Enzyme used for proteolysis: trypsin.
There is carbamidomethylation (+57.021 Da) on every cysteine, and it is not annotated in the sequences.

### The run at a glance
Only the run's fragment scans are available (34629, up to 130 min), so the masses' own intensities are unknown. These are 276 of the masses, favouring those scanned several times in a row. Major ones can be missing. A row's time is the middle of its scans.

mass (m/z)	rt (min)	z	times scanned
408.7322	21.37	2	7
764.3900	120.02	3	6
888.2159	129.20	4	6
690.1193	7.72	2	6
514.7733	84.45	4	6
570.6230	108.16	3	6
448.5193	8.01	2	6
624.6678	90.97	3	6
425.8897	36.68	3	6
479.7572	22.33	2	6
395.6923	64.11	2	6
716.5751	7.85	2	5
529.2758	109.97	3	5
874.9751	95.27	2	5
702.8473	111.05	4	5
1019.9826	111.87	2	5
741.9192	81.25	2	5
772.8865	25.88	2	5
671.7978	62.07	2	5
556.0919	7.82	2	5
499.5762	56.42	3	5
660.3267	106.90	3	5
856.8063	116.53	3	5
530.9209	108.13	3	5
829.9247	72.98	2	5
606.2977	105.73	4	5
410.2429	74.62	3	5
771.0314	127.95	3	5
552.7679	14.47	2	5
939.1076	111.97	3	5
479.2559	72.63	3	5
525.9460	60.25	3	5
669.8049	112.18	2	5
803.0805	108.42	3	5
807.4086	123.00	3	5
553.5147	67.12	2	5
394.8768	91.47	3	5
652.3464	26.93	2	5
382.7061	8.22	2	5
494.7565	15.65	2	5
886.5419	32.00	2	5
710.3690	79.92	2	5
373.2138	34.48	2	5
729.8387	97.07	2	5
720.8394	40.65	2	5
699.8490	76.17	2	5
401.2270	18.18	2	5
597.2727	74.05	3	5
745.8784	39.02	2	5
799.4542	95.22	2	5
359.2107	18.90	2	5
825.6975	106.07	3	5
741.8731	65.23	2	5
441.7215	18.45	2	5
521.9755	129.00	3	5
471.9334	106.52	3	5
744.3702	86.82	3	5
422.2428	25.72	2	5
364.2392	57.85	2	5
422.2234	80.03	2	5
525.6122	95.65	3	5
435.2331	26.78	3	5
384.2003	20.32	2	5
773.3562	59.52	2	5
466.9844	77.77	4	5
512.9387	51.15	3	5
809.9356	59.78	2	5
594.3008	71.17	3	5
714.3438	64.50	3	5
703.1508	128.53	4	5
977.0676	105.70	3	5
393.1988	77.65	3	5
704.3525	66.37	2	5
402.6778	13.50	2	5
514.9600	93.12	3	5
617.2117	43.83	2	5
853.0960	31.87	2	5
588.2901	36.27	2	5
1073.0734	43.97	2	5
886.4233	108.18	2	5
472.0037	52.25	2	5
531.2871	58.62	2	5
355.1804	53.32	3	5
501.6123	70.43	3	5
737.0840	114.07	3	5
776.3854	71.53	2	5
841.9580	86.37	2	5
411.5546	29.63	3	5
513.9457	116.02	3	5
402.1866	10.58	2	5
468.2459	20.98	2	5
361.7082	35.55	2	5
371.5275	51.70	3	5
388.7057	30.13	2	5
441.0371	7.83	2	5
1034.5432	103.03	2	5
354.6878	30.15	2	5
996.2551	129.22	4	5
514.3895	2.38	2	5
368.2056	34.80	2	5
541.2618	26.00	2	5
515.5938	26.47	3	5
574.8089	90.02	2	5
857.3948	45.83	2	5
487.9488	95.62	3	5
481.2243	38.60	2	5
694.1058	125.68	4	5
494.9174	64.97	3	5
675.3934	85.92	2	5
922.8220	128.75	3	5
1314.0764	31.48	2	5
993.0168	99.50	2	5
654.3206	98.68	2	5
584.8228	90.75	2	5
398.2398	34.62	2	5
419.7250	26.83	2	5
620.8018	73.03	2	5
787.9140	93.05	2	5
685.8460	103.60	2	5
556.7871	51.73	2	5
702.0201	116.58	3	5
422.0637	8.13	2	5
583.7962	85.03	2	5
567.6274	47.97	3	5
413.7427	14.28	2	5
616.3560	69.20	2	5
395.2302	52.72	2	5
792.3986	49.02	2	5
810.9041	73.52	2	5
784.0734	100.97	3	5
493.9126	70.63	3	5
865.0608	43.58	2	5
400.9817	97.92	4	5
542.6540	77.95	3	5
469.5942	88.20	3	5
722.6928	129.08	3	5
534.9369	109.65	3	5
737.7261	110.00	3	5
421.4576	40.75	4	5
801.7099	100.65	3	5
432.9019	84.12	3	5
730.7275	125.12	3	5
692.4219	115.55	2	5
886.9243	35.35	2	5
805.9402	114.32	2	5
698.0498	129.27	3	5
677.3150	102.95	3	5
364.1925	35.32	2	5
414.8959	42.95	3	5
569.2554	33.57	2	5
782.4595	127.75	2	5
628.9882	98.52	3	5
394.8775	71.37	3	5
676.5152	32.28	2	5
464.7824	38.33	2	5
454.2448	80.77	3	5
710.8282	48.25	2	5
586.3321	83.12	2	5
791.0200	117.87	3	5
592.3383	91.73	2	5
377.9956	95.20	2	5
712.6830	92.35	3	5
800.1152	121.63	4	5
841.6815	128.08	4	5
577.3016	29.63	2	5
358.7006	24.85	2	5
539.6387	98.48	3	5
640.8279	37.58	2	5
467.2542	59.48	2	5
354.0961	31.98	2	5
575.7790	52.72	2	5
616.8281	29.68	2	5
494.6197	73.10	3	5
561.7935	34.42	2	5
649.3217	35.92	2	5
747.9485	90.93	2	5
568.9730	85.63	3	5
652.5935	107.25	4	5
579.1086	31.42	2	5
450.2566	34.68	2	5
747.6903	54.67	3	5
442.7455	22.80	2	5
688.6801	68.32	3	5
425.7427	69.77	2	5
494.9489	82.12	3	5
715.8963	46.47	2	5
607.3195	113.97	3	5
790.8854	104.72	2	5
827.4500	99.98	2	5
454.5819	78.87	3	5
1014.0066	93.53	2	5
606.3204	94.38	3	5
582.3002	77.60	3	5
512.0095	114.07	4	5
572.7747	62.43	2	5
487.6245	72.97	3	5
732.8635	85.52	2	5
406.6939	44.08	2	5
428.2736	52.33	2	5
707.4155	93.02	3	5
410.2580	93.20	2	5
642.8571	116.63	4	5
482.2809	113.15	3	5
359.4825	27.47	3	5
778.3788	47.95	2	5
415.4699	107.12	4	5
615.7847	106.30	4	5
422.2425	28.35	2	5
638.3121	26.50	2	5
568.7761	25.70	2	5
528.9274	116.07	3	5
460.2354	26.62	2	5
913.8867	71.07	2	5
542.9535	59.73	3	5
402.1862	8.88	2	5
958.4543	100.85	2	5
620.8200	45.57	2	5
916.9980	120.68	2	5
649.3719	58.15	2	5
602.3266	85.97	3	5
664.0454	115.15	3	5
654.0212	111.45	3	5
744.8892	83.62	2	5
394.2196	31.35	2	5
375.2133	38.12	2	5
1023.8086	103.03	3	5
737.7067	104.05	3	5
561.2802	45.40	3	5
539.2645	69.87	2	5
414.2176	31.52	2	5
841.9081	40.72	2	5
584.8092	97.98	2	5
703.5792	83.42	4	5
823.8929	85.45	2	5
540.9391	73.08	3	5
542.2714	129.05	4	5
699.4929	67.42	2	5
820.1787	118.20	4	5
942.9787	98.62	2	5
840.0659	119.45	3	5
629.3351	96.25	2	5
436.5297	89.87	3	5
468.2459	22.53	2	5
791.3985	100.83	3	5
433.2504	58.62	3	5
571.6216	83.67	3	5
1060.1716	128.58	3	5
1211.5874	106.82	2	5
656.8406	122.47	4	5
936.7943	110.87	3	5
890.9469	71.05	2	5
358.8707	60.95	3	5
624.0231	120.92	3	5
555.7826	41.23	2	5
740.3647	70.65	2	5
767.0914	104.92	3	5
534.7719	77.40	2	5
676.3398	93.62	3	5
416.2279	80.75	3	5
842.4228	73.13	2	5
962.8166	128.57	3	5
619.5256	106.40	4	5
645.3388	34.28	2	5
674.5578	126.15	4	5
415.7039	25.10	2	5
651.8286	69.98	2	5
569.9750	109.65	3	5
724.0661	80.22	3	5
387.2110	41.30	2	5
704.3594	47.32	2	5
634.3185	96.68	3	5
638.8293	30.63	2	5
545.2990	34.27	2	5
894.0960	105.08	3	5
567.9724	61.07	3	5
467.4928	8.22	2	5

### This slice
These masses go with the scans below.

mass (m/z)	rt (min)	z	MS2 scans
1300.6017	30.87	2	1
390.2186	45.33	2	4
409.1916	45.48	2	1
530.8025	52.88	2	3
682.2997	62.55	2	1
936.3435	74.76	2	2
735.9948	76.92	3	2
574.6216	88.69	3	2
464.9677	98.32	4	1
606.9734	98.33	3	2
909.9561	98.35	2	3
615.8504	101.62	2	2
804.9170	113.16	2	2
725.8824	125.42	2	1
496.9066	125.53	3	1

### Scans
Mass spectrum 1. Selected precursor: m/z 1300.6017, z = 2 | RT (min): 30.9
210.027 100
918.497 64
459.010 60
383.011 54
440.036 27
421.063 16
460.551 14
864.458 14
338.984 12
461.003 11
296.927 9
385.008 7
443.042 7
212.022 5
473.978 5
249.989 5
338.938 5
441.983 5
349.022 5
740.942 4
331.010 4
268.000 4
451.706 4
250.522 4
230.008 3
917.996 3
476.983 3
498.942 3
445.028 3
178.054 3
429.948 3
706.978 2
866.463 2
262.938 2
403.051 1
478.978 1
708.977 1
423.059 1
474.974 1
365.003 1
Match: not identified

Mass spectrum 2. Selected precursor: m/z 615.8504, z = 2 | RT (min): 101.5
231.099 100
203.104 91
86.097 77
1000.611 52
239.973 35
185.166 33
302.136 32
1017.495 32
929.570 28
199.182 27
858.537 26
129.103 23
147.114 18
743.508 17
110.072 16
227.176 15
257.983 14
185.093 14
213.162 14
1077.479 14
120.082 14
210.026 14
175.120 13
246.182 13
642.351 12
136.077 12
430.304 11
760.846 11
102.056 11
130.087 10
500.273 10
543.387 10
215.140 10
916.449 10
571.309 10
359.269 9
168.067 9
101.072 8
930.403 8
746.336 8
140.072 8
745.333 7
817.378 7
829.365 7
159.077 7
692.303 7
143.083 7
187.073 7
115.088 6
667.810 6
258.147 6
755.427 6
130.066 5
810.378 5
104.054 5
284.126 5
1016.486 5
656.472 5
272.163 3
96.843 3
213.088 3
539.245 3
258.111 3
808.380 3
Match: TEAADSLLAIVK - high
Assigned peaks: imm(L/I) (86.097), imm(E) (102.056), AA-CO internal (115.088), y1-H2O (129.103), y1-NH3 (130.087), AA internal (143.083), y1 (147.114), AD-CO internal (159.077), IV-CO internal (185.166), AD internal (187.073), LL-CO internal (199.182), a2 (203.104), b2-H2O (213.088), IV internal (213.162), LL internal (227.176), b2 (231.099), y2 (246.182), AAD internal (258.111), b3-H2O (284.126), b3 (302.136), y3 (359.269), y4 (430.304), y5 (543.387), y6 (656.472), y7 (743.508), y8 (858.537), y9 (929.570), y10 (1000.611)

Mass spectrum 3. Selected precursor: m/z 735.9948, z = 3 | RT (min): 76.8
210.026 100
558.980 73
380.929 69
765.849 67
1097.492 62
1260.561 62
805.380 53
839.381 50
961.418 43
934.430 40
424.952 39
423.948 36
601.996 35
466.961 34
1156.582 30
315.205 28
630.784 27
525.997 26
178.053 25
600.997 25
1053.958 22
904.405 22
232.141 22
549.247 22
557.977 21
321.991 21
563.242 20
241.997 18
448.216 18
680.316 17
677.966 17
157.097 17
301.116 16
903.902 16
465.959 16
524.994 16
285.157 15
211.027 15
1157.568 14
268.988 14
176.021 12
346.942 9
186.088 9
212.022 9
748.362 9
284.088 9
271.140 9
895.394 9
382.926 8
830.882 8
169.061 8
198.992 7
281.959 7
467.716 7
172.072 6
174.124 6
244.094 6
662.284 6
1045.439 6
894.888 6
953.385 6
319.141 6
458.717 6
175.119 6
Match: VGQDEFGNVYYEGGKDSEGR - high
Assigned peaks: b2 (157.097), GN internal (172.072), y1 (175.119), GQ internal (186.088), y2 (232.141), QD internal (244.094), GNV internal (271.140), b3 (285.157), GQD internal (301.116), FGN internal (319.141), y4 (448.216), y9-H2O 2+ (458.717), y9 2+ (467.716), y10 2+ (549.247), y5 (563.242), y11 2+ (630.784), y12 2+ (680.316), y7 (748.362), y14 2+ (765.849), y8 (805.380), y15 2+ (839.381), y16-H2O 2+ (894.888), y16-NH3 2+ (895.394), y16 2+ (903.902), y16 2+ M+1 (904.405), y9 (934.430), y17 2+ (961.418), y19-NH3 2+ (1045.439), y19 2+ (1053.958), y10 (1097.492), y11 (1260.561)

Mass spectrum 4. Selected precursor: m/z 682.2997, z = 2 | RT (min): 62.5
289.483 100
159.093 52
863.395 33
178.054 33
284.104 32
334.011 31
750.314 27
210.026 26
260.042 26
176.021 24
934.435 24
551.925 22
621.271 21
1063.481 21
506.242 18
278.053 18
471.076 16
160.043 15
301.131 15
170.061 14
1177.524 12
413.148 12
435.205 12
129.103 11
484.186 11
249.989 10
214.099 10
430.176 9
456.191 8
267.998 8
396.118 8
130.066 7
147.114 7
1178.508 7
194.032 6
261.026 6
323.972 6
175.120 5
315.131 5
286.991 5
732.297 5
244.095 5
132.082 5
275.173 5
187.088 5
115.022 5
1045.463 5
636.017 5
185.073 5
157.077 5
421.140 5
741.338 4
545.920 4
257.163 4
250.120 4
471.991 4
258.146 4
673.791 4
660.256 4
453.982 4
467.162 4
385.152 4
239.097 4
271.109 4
Match: WNEALEDACQK - high
Assigned peaks: y1-H2O (129.103), y1 (147.114), imm(W) (159.093), y2-H2O (257.163), y2-NH3 (258.146), y2 (275.173), b2-NH3 (284.104), b2 (301.131), NEA internal (315.131), b3-NH3 (413.148), b3 (430.176), y3 (435.205), b4-NH3 (484.186), y4 (506.242), y5 (621.271), p-NH3 2+ (673.791), y6-H2O (732.297), y6 (750.314), y7 (863.395), y8 (934.435), y9-H2O (1045.463), y9 (1063.481), y10 (1177.524)

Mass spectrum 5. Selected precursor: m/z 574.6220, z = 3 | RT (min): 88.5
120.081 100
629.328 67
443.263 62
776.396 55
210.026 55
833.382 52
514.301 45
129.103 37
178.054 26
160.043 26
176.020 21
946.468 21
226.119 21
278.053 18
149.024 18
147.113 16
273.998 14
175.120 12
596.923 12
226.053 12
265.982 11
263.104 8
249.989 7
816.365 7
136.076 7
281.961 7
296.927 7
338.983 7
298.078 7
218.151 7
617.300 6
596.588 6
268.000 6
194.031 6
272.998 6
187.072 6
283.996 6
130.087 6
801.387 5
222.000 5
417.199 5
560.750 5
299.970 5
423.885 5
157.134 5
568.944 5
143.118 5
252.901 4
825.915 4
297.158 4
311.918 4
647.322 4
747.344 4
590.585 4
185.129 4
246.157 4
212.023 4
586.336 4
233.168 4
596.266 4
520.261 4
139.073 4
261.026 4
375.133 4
Match: AN(deam)GFKAENIFDAPQAK - high
Assigned peaks: imm(F) (120.081), y1-H2O (129.103), y1-NH3 (130.087), y1 (147.113), b2 (187.072), y2 (218.151), PQ internal (226.119), FD internal (263.104), APQ internal (297.158), b8 2+ (417.199), y4 (443.263), y5 (514.301), p-NH3 3+ (568.944), b11-NH3 2+ (596.266), y6 (629.328), y7 (776.396), y15 2+ (825.915), b8 (833.382), b9 (946.468)

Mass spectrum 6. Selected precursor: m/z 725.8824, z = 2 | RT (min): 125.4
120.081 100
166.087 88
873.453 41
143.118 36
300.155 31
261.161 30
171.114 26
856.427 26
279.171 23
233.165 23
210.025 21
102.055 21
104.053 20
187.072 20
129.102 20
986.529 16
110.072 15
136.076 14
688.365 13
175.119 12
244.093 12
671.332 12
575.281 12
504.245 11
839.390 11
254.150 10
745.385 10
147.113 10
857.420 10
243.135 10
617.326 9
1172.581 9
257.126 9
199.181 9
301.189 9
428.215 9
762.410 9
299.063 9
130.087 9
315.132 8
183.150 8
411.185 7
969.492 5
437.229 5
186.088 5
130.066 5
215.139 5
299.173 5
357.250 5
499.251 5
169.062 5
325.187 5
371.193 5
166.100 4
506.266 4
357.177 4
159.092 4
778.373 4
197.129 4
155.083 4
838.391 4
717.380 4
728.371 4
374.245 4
Match: IFLNEAGQIEGLF - high
Assigned peaks: imm(E) (102.055), imm(F) (120.081), GL-CO internal (143.118), y1 (166.087), EG-H2O internal (169.062), GL internal (171.114), GQ internal (186.088), EG internal (187.072), IE-CO internal (215.139), a2 (233.165), IE internal (243.135), NE internal (244.093), AGQ internal (257.126), b2 (261.161), y2 (279.171), GQI internal (299.173), IEG internal (300.155), NEA internal (315.132), LNE internal (357.177), QIE internal (371.193), b3 (374.245), LNEA internal (428.215), FLNE internal (504.245), b5 (617.326), b6-NH3 (671.332), b6 (688.365), p-NH3 2+ (717.380), b7-NH3 (728.371), b7 (745.385), b8-NH3 (856.427), b8 (873.453), b9-NH3 (969.492), b9 (986.529), b11 (1172.581)

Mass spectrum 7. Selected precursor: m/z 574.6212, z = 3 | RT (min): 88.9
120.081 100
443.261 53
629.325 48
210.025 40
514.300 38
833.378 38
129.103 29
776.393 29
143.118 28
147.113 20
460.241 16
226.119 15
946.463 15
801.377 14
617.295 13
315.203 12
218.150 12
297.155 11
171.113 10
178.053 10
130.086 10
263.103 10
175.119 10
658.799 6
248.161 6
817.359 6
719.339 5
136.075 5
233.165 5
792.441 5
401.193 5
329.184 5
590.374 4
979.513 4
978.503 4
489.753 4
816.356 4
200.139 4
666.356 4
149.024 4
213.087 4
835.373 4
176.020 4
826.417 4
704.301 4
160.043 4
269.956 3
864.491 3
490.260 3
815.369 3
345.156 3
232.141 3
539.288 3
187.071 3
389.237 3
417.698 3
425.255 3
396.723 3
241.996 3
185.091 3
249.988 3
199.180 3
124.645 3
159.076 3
The same precursor as scan 5 and at about the same time. Shared peaks include scan 5's b8, b9, y1, y2, y4, y5, y6 and y7.
Match: AN(deam)GFKAENIFDAPQAK - high
Assigned peaks: imm(F) (120.081), y1-H2O (129.103), y1-NH3 (130.086), y1 (147.113), a2 (159.076), b2 (187.071), y2-H2O (200.139), y2 (218.150), PQ internal (226.119), FD internal (263.103), APQ internal (297.155), y3-NH3 (329.184), y4 (443.261), y5 (514.300), y6 (629.325), y12 2+ (666.356), b7 (719.339), y7 (776.393), b8-H2O (815.369), b8-NH3 (816.356), b8 (833.378), b9 (946.463)

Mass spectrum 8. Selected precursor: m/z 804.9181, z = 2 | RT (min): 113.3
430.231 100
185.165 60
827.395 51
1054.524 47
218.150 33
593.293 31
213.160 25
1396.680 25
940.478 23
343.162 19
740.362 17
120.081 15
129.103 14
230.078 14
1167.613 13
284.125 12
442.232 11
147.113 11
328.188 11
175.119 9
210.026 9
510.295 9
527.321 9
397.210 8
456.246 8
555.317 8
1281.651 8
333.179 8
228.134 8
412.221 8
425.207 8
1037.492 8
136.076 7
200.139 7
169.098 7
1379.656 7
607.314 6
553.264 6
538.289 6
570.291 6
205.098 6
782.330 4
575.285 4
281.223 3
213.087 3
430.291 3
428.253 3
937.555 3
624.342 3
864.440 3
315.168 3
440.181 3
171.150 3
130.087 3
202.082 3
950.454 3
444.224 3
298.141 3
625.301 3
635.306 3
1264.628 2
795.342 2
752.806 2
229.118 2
Match: VLDNLNLSFYPDAK - high
Assigned peaks: imm(F) (120.081), y1-H2O (129.103), y1-NH3 (130.087), imm(Y) (136.076), y1 (147.113), a2 (185.165), y2-H2O (200.139), DN-CO internal (202.082), PD internal (213.087), b2 (213.160), y2 (218.150), NL internal (228.134), LD internal (229.118), DN internal (230.078), PDA internal (284.125), y3-H2O (315.168), b3 (328.188), y3 (333.179), LDN internal (343.162), y4-H2O (412.221), b4-NH3 (425.207), LNLS internal (428.253), y4 (430.231), b4 (442.232), LDNL internal (456.246), a5 (527.321), b5-NH3 (538.289), b5 (555.317), y5-H2O (575.285), y5 (593.293), y6 (740.362), y7 (827.395), y8 (940.478), y9-NH3 (1037.492), y9 (1054.524), y10 (1167.613), y11-NH3 (1264.628), y11 (1281.651), y12-NH3 (1379.656), y12 (1396.680)

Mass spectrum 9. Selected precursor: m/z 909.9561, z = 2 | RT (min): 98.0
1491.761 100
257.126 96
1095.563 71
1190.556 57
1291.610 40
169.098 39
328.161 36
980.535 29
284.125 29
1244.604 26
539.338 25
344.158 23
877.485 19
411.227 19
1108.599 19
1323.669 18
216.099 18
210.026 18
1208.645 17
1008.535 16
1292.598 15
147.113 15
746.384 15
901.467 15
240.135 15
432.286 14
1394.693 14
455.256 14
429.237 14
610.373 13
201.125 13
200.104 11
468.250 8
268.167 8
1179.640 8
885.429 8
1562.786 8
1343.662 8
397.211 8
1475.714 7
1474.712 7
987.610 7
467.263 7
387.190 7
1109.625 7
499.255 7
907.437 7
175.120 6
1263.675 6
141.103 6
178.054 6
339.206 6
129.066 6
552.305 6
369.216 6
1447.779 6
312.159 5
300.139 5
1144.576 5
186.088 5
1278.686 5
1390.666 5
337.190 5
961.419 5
Match: AGQAPADISMMSQVATLK - high
Assigned peaks: b2 (129.066), AP-CO internal (141.103), y1 (147.113), AP internal (169.098), GQ internal (186.088), QA internal (200.104), IS internal (201.125), APA internal (240.135), b3 (257.126), PAD internal (284.125), b4 (328.161), ADIS internal (387.190), PADI internal (397.211), y4 (432.286), y14 2+ (746.384), y8 (877.485), y9 (1008.535), y10 (1095.563), y11 (1208.645), y12 (1323.669), y13 (1394.693), y14-NH3 (1474.712), y14-NH3 M+1 (1475.714), y14 (1491.761), y15 (1562.786)
Apparently also in the isolation window: TNQMVTQYNWLYEK, 2+, precursor 909.43. Ions: b2 (216.099), b3 (344.158), y4 (552.305), y9 (1244.604), y10 (1343.662)

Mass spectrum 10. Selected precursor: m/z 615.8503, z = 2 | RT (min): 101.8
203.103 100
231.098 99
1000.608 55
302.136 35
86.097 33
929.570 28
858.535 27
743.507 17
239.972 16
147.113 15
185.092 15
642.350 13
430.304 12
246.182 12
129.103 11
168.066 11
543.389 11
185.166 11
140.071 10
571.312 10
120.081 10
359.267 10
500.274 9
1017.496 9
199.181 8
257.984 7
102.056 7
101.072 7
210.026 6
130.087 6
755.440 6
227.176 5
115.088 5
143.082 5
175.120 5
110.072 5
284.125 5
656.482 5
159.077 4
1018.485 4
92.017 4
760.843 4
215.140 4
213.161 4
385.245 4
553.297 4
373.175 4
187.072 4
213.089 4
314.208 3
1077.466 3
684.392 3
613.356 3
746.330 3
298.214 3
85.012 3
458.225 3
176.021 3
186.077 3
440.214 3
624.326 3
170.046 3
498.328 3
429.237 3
Same precursor as scan 2 and at about the same time. The peaks in common include scan 2's y2, y3, y4, y5, y7, y8, y9 and y10.
Match: TEAADSLLAIVK - high
Assigned peaks: imm(L/I) (86.097), imm(E) (102.056), AA-CO internal (115.088), y1-H2O (129.103), y1-NH3 (130.087), AA internal (143.082), y1 (147.113), AD-CO internal (159.077), IV-CO internal (185.166), AD internal (187.072), LL-CO internal (199.181), a2 (203.103), b2-H2O (213.089), IV internal (213.161), LL internal (227.176), b2 (231.098), y2 (246.182), b3-H2O (284.125), LLA internal (298.214), b3 (302.136), SLL internal (314.208), y3 (359.267), b4 (373.175), SLLA internal (385.245), DSLL internal (429.237), y4 (430.304), y5 (543.389), y7 (743.507), y8 (858.535), y9 (929.570), y10 (1000.608)

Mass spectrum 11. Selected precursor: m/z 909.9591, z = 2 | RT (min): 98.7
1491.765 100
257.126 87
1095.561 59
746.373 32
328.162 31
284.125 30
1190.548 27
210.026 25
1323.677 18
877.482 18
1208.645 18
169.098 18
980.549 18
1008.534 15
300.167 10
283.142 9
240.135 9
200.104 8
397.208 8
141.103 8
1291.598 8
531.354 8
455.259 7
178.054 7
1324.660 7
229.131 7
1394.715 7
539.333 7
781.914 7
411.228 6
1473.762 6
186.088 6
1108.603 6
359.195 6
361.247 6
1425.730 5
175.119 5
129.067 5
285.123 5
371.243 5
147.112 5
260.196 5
Same precursor as scan 9. Shared peaks include that scan's y8, y9, y10, y11, y12, y13, y14 and y14 2+.
Match: AGQAPADISMMSQVATLK - high
Assigned peaks: b2 (129.067), AP-CO internal (141.103), y1 (147.112), AP internal (169.098), GQ internal (186.088), QA internal (200.104), a3 (229.131), APA internal (240.135), b3 (257.126), y2 (260.196), PAD internal (284.125), a4 (300.167), b4 (328.162), y3 (361.247), PADI internal (397.208), y5 (531.354), y14 2+ (746.373), y15 2+ (781.914), y8 (877.482), y9 (1008.534), y10 (1095.561), y11 (1208.645), y12 (1323.677), y13 (1394.715), y14-H2O (1473.762), y14 (1491.765)

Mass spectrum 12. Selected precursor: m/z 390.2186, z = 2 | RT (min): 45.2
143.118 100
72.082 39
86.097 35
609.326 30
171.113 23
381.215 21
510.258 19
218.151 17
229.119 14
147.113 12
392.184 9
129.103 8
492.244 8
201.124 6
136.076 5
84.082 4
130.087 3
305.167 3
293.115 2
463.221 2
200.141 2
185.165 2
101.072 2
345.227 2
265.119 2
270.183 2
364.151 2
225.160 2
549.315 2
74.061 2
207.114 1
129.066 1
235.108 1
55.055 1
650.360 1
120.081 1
Match: GLVEYAK - high
Assigned peaks: imm(V) (72.082), imm(K-NH3) (84.082), imm(L/I) (86.097), y1-H2O (129.103), y1-NH3 (130.087), imm(Y) (136.076), a2 (143.118), y1 (147.113), b2 (171.113), y2-H2O (200.141), y2-NH3 (201.124), YA-CO internal (207.114), y2 (218.151), VE internal (229.119), YA internal (235.108), EY-CO internal (265.119), b3 (270.183), EY internal (293.115), y5 2+ (305.167), EYA internal (364.151), y3 (381.215), VEY internal (392.184), VEYA internal (463.221), y4-H2O (492.244), y4 (510.258), y5 (609.326)

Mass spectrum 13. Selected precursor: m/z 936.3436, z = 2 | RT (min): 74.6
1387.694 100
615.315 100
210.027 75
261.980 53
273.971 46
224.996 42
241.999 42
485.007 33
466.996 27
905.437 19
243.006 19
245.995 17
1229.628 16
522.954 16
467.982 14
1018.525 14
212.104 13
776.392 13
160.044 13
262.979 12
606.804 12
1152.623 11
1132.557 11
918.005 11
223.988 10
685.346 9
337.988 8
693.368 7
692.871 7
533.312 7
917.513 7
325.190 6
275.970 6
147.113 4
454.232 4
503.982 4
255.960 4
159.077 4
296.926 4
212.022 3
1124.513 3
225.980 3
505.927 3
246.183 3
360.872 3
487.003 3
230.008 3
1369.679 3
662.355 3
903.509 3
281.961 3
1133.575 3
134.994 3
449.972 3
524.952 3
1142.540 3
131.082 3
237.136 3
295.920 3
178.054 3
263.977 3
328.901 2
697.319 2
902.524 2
Match: unknown

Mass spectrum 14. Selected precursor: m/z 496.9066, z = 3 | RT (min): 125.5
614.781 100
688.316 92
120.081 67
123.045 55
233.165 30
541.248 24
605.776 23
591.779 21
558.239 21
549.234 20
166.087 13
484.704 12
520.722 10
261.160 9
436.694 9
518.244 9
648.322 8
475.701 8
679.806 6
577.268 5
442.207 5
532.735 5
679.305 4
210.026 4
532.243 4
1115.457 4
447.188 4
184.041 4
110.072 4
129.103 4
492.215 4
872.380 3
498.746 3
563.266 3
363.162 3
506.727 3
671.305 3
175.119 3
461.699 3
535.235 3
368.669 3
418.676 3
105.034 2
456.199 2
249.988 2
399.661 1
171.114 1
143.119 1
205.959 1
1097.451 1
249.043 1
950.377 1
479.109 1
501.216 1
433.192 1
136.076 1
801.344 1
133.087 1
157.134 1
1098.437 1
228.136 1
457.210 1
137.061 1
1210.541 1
Compared with scan 6, this peptide measures about 37.95 Da heavier. The peaks in common include scan 6's b2 and y1. Shifted by that mass: that scan's b11 to 1210.541.
Match: IFLNEAGQIEGLF with a calcium ion in place of two protons (+37.947 Da); the site is not settled - medium
Assigned peaks: imm(F) (120.081), y1 (166.087), a2 (233.165), b2 (261.160), y7 (801.344), y8 (872.380), y10-H2O (1097.451), y10-NH3 (1098.437), y10 (1115.457), b11 (1210.541)

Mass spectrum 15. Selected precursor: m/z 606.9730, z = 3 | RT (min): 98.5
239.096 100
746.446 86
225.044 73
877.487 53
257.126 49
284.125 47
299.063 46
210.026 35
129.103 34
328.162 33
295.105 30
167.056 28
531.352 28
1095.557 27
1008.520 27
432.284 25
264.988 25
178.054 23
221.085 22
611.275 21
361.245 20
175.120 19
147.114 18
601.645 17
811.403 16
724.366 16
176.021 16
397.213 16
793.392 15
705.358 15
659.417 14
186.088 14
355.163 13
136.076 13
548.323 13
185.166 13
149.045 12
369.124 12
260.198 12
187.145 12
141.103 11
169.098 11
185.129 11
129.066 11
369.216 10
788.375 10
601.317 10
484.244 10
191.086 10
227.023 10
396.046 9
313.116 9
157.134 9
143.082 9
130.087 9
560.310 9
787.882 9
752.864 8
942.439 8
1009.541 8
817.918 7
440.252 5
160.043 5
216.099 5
The same neutral mass as scan 9, in a different charge state. Recurring here: scan 9's b2, b3, b4, y1, y4, y8, y9 and y10.
Match: AGQAPADISMMSQVATLK - high
Assigned peaks: b2 (129.066), y1-H2O (129.103), y1-NH3 (130.087), y1 (147.114), b3 (257.126), y2 (260.198), PAD internal (284.125), b4 (328.162), APAD internal (355.163), y3 (361.245), PADI internal (397.213), y4 (432.284), PADIS internal (484.244), y5 (531.352), b7 (611.275), y6 (659.417), b8 (724.366), y7 (746.446), b9-H2O (793.392), b9 (811.403), y8 (877.487), b10 (942.439), y9 (1008.520), y10 (1095.557)

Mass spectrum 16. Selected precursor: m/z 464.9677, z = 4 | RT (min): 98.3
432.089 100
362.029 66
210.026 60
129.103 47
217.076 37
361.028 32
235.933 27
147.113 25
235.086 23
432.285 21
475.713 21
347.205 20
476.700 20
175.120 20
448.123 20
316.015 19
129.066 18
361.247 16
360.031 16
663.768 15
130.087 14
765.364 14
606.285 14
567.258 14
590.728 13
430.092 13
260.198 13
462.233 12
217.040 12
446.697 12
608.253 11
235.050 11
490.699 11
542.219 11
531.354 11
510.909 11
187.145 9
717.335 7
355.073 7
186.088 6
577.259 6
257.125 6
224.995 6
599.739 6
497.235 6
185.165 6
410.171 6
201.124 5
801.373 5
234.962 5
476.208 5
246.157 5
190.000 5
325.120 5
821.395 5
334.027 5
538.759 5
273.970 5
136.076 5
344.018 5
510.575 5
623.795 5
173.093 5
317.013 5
Match: not identified

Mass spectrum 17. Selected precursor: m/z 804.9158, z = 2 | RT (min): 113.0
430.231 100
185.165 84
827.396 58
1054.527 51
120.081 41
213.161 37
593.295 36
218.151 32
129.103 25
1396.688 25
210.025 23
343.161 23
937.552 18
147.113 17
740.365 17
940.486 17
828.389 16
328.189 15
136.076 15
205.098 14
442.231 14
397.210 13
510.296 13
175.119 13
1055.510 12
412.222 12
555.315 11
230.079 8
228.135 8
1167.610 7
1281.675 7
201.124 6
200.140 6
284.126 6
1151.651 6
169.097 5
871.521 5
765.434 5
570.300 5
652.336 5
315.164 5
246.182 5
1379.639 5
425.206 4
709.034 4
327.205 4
Same precursor as scan 8 and at about the same time. Recurring here: scan 8's y4, y5, y6, y7, y8, y9, y10 and y12.
Match: VLDNLNLSFYPDAK - high
Assigned peaks: imm(F) (120.081), y1-H2O (129.103), imm(Y) (136.076), y1 (147.113), a2 (185.165), y2-H2O (200.140), y2-NH3 (201.124), b2 (213.161), y2 (218.151), NL internal (228.135), DN internal (230.079), PDA internal (284.126), y3-H2O (315.164), b3 (328.189), LDN internal (343.161), y4-H2O (412.222), b4-NH3 (425.206), y4 (430.231), b4 (442.231), b5 (555.315), y5 (593.295), b6-NH3 (652.336), y6 (740.365), y7 (827.396), y8 (940.486), y9 (1054.527), y10 (1167.610), y12 (1396.688)

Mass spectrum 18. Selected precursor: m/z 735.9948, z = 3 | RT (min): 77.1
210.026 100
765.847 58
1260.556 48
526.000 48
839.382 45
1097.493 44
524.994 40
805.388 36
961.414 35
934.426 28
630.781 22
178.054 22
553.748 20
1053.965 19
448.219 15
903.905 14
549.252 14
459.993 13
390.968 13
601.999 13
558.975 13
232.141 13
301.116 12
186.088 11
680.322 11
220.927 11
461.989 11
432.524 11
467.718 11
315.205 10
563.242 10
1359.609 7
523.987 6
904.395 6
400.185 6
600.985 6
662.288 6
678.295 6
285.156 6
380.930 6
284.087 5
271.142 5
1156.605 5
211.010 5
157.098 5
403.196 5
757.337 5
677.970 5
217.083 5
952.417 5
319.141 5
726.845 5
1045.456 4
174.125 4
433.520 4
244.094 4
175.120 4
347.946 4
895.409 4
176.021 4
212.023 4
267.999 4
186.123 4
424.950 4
Same precursor as scan 3 and at about the same time. Recurring here: that scan's y11, y11 2+, y12 2+, y14 2+, y15 2+, y16 2+, y17 2+ and y19 2+.
Match: VGQDEFGNVYYEGGKDSEGR - high
Assigned peaks: b2 (157.098), y1 (175.120), GQ internal (186.088), GK internal (186.123), SE internal (217.083), y2 (232.141), QD internal (244.094), GNV internal (271.142), b3 (285.156), GQD internal (301.116), FGN internal (319.141), b4 (400.185), y8 2+ (403.196), y4 (448.219), y9 2+ (467.718), y10 2+ (549.252), y5 (563.242), y11 2+ (630.781), y12 2+ (680.322), y14-NH3 2+ (757.337), y14 2+ (765.847), y8 (805.388), y15 2+ (839.382), y16 2+ (903.905), y9 (934.426), y17-H2O 2+ (952.417), y17 2+ (961.414), y19-NH3 2+ (1045.456), y19 2+ (1053.965), y10 (1097.493), y11 (1260.556), y12 (1359.609)

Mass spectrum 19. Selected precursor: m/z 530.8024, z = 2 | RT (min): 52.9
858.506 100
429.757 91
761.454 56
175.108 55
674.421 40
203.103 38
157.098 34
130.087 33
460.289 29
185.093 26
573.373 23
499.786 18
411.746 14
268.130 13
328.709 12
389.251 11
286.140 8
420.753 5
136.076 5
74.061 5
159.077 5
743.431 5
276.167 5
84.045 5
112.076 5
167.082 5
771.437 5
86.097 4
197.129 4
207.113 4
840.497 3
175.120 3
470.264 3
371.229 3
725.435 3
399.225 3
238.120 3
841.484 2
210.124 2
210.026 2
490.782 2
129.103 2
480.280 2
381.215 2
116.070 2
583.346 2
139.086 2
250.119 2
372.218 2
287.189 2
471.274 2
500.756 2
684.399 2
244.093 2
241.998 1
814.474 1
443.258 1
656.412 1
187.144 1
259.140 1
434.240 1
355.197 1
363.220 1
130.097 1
Match: TTPSTLALTR - high
Assigned peaks: a1 (74.061), imm(L/I) (86.097), a2 (175.108), y1 (175.120), b2-H2O (185.093), b2 (203.103), y2-NH3 (259.140), TPS-H2O internal (268.130), y2 (276.167), TPS internal (286.140), y5 2+ (287.189), y6-H2O 2+ (328.709), y3 (389.251), PSTL internal (399.225), y8-H2O 2+ (420.753), y8 2+ (429.757), y4-NH3 (443.258), y4 (460.289), PSTLA internal (470.264), y9-H2O 2+ (471.274), y9 2+ (480.280), y5 (573.373), PSTLAL internal (583.346), y6-H2O (656.412), y6 (674.421), y7 (761.454), y8-H2O (840.497), y8-NH3 (841.484), y8 (858.506)

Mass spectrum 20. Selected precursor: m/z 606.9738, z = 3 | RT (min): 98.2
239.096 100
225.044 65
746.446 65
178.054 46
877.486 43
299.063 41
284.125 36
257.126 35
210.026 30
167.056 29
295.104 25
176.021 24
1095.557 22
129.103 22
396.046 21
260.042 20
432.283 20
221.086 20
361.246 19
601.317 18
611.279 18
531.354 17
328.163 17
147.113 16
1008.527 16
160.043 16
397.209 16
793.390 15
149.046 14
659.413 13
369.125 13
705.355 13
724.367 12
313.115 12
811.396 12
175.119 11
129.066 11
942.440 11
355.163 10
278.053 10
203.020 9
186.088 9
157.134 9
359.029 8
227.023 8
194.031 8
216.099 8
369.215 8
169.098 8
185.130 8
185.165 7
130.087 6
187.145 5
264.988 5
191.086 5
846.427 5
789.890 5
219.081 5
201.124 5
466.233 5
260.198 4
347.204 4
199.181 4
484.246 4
The same neutral mass as scan 9, in a different charge state and at about the same time. The peaks in common include scan 9's b2, b3, b4, y1, y4, y8, y9 and y10.
Match: AGQAPADISMMSQVATLK - high
Assigned peaks: b2 (129.066), y1-H2O (129.103), y1-NH3 (130.087), y1 (147.113), b3 (257.126), y2 (260.198), PAD internal (284.125), b4 (328.163), APAD internal (355.163), y3 (361.246), PADI internal (397.209), y4 (432.283), y5 (531.354), b7 (611.279), y6 (659.413), b8 (724.367), y7 (746.446), b9-H2O (793.390), b9 (811.396), y8 (877.486), b10 (942.440), y9 (1008.527), y10 (1095.557)

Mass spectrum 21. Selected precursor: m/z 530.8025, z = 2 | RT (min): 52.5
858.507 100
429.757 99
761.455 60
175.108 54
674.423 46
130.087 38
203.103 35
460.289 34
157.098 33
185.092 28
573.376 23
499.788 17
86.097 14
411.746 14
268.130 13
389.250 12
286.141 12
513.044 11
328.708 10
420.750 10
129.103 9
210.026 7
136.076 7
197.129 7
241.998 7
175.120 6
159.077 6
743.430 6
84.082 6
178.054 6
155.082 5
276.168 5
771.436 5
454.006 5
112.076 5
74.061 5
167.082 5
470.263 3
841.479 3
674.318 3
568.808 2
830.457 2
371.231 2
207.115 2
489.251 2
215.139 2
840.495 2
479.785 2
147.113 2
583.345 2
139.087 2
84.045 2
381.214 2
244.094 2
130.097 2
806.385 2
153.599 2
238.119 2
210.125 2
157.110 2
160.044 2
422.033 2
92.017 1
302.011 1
Same precursor as scan 19 and at about the same time. Shared peaks include that scan's y2, y3, y4, y5, y6, y7, y8 and y8 2+.
Match: TTPSTLALTR - high
Assigned peaks: a1 (74.061), imm(L/I) (86.097), y1-H2O (157.110), a2 (175.108), y1 (175.120), b2-H2O (185.092), TL-H2O internal (197.129), b2 (203.103), TL internal (215.139), TPS-H2O internal (268.130), y2 (276.168), TPS internal (286.141), y6-H2O 2+ (328.708), y3 (389.250), y8-H2O 2+ (420.750), y8 2+ (429.757), y4 (460.289), PSTLA internal (470.263), y5 (573.376), PSTLAL internal (583.345), y6 (674.423), y7 (761.455), y8-H2O (840.495), y8-NH3 (841.479), y8 (858.507)

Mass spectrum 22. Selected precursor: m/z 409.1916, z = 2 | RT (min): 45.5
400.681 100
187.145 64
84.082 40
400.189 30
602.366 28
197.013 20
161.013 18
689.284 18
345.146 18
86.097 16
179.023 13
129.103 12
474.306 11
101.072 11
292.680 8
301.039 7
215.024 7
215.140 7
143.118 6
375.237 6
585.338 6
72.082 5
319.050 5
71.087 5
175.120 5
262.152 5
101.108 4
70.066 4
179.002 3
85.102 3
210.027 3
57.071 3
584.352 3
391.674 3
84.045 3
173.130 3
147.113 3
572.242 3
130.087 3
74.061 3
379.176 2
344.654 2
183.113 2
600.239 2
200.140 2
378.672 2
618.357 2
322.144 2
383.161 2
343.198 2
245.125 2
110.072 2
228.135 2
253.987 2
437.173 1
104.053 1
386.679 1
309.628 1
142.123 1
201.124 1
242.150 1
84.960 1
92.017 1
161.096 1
Match: unassigned

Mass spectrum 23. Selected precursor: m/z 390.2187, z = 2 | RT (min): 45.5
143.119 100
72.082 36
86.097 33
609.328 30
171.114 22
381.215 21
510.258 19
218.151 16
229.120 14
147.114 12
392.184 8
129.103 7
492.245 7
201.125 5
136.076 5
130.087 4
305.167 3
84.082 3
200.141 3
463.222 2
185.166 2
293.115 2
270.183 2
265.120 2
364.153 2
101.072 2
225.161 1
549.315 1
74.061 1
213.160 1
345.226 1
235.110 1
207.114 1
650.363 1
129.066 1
The same precursor as scan 12 and at about the same time. The peaks in common include scan 12's b2, b3, y1, y2, y3, y4, y5 and y5 2+.
Match: GLVEYAK - high
Assigned peaks: imm(V) (72.082), imm(K-NH3) (84.082), imm(L/I) (86.097), y1-H2O (129.103), y1-NH3 (130.087), imm(Y) (136.076), a2 (143.119), y1 (147.114), b2 (171.114), LV-CO internal (185.166), y2-H2O (200.141), y2-NH3 (201.125), YA-CO internal (207.114), LV internal (213.160), y2 (218.151), VE internal (229.120), YA internal (235.110), EY-CO internal (265.120), b3 (270.183), EY internal (293.115), y5 2+ (305.167), EYA internal (364.153), y3 (381.215), VEY internal (392.184), VEYA internal (463.222), y4-H2O (492.245), y4 (510.258), y5 (609.328)

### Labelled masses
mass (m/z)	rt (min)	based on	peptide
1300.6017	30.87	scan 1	not assigned
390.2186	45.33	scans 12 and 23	GLVEYAK
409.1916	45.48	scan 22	not assigned
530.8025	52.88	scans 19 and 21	TTPSTLALTR
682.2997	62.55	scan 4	WNEALEDACQK
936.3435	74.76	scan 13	not assigned
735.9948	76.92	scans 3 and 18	VGQDEFGNVYYEGGKDSEGR
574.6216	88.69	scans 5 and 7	AN(deam)GFKAENIFDAPQAK
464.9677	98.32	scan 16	not assigned
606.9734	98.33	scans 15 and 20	AGQAPADISMMSQVATLK
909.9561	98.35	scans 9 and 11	AGQAPADISMMSQVATLK
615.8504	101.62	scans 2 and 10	TEAADSLLAIVK
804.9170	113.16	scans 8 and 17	VLDNLNLSFYPDAK
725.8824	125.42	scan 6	IFLNEAGQIEGLF
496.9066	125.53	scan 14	IFLNEAGQIEGLF plus a calcium ion in place of two protons (+37.947 Da), site not determined (uncertain)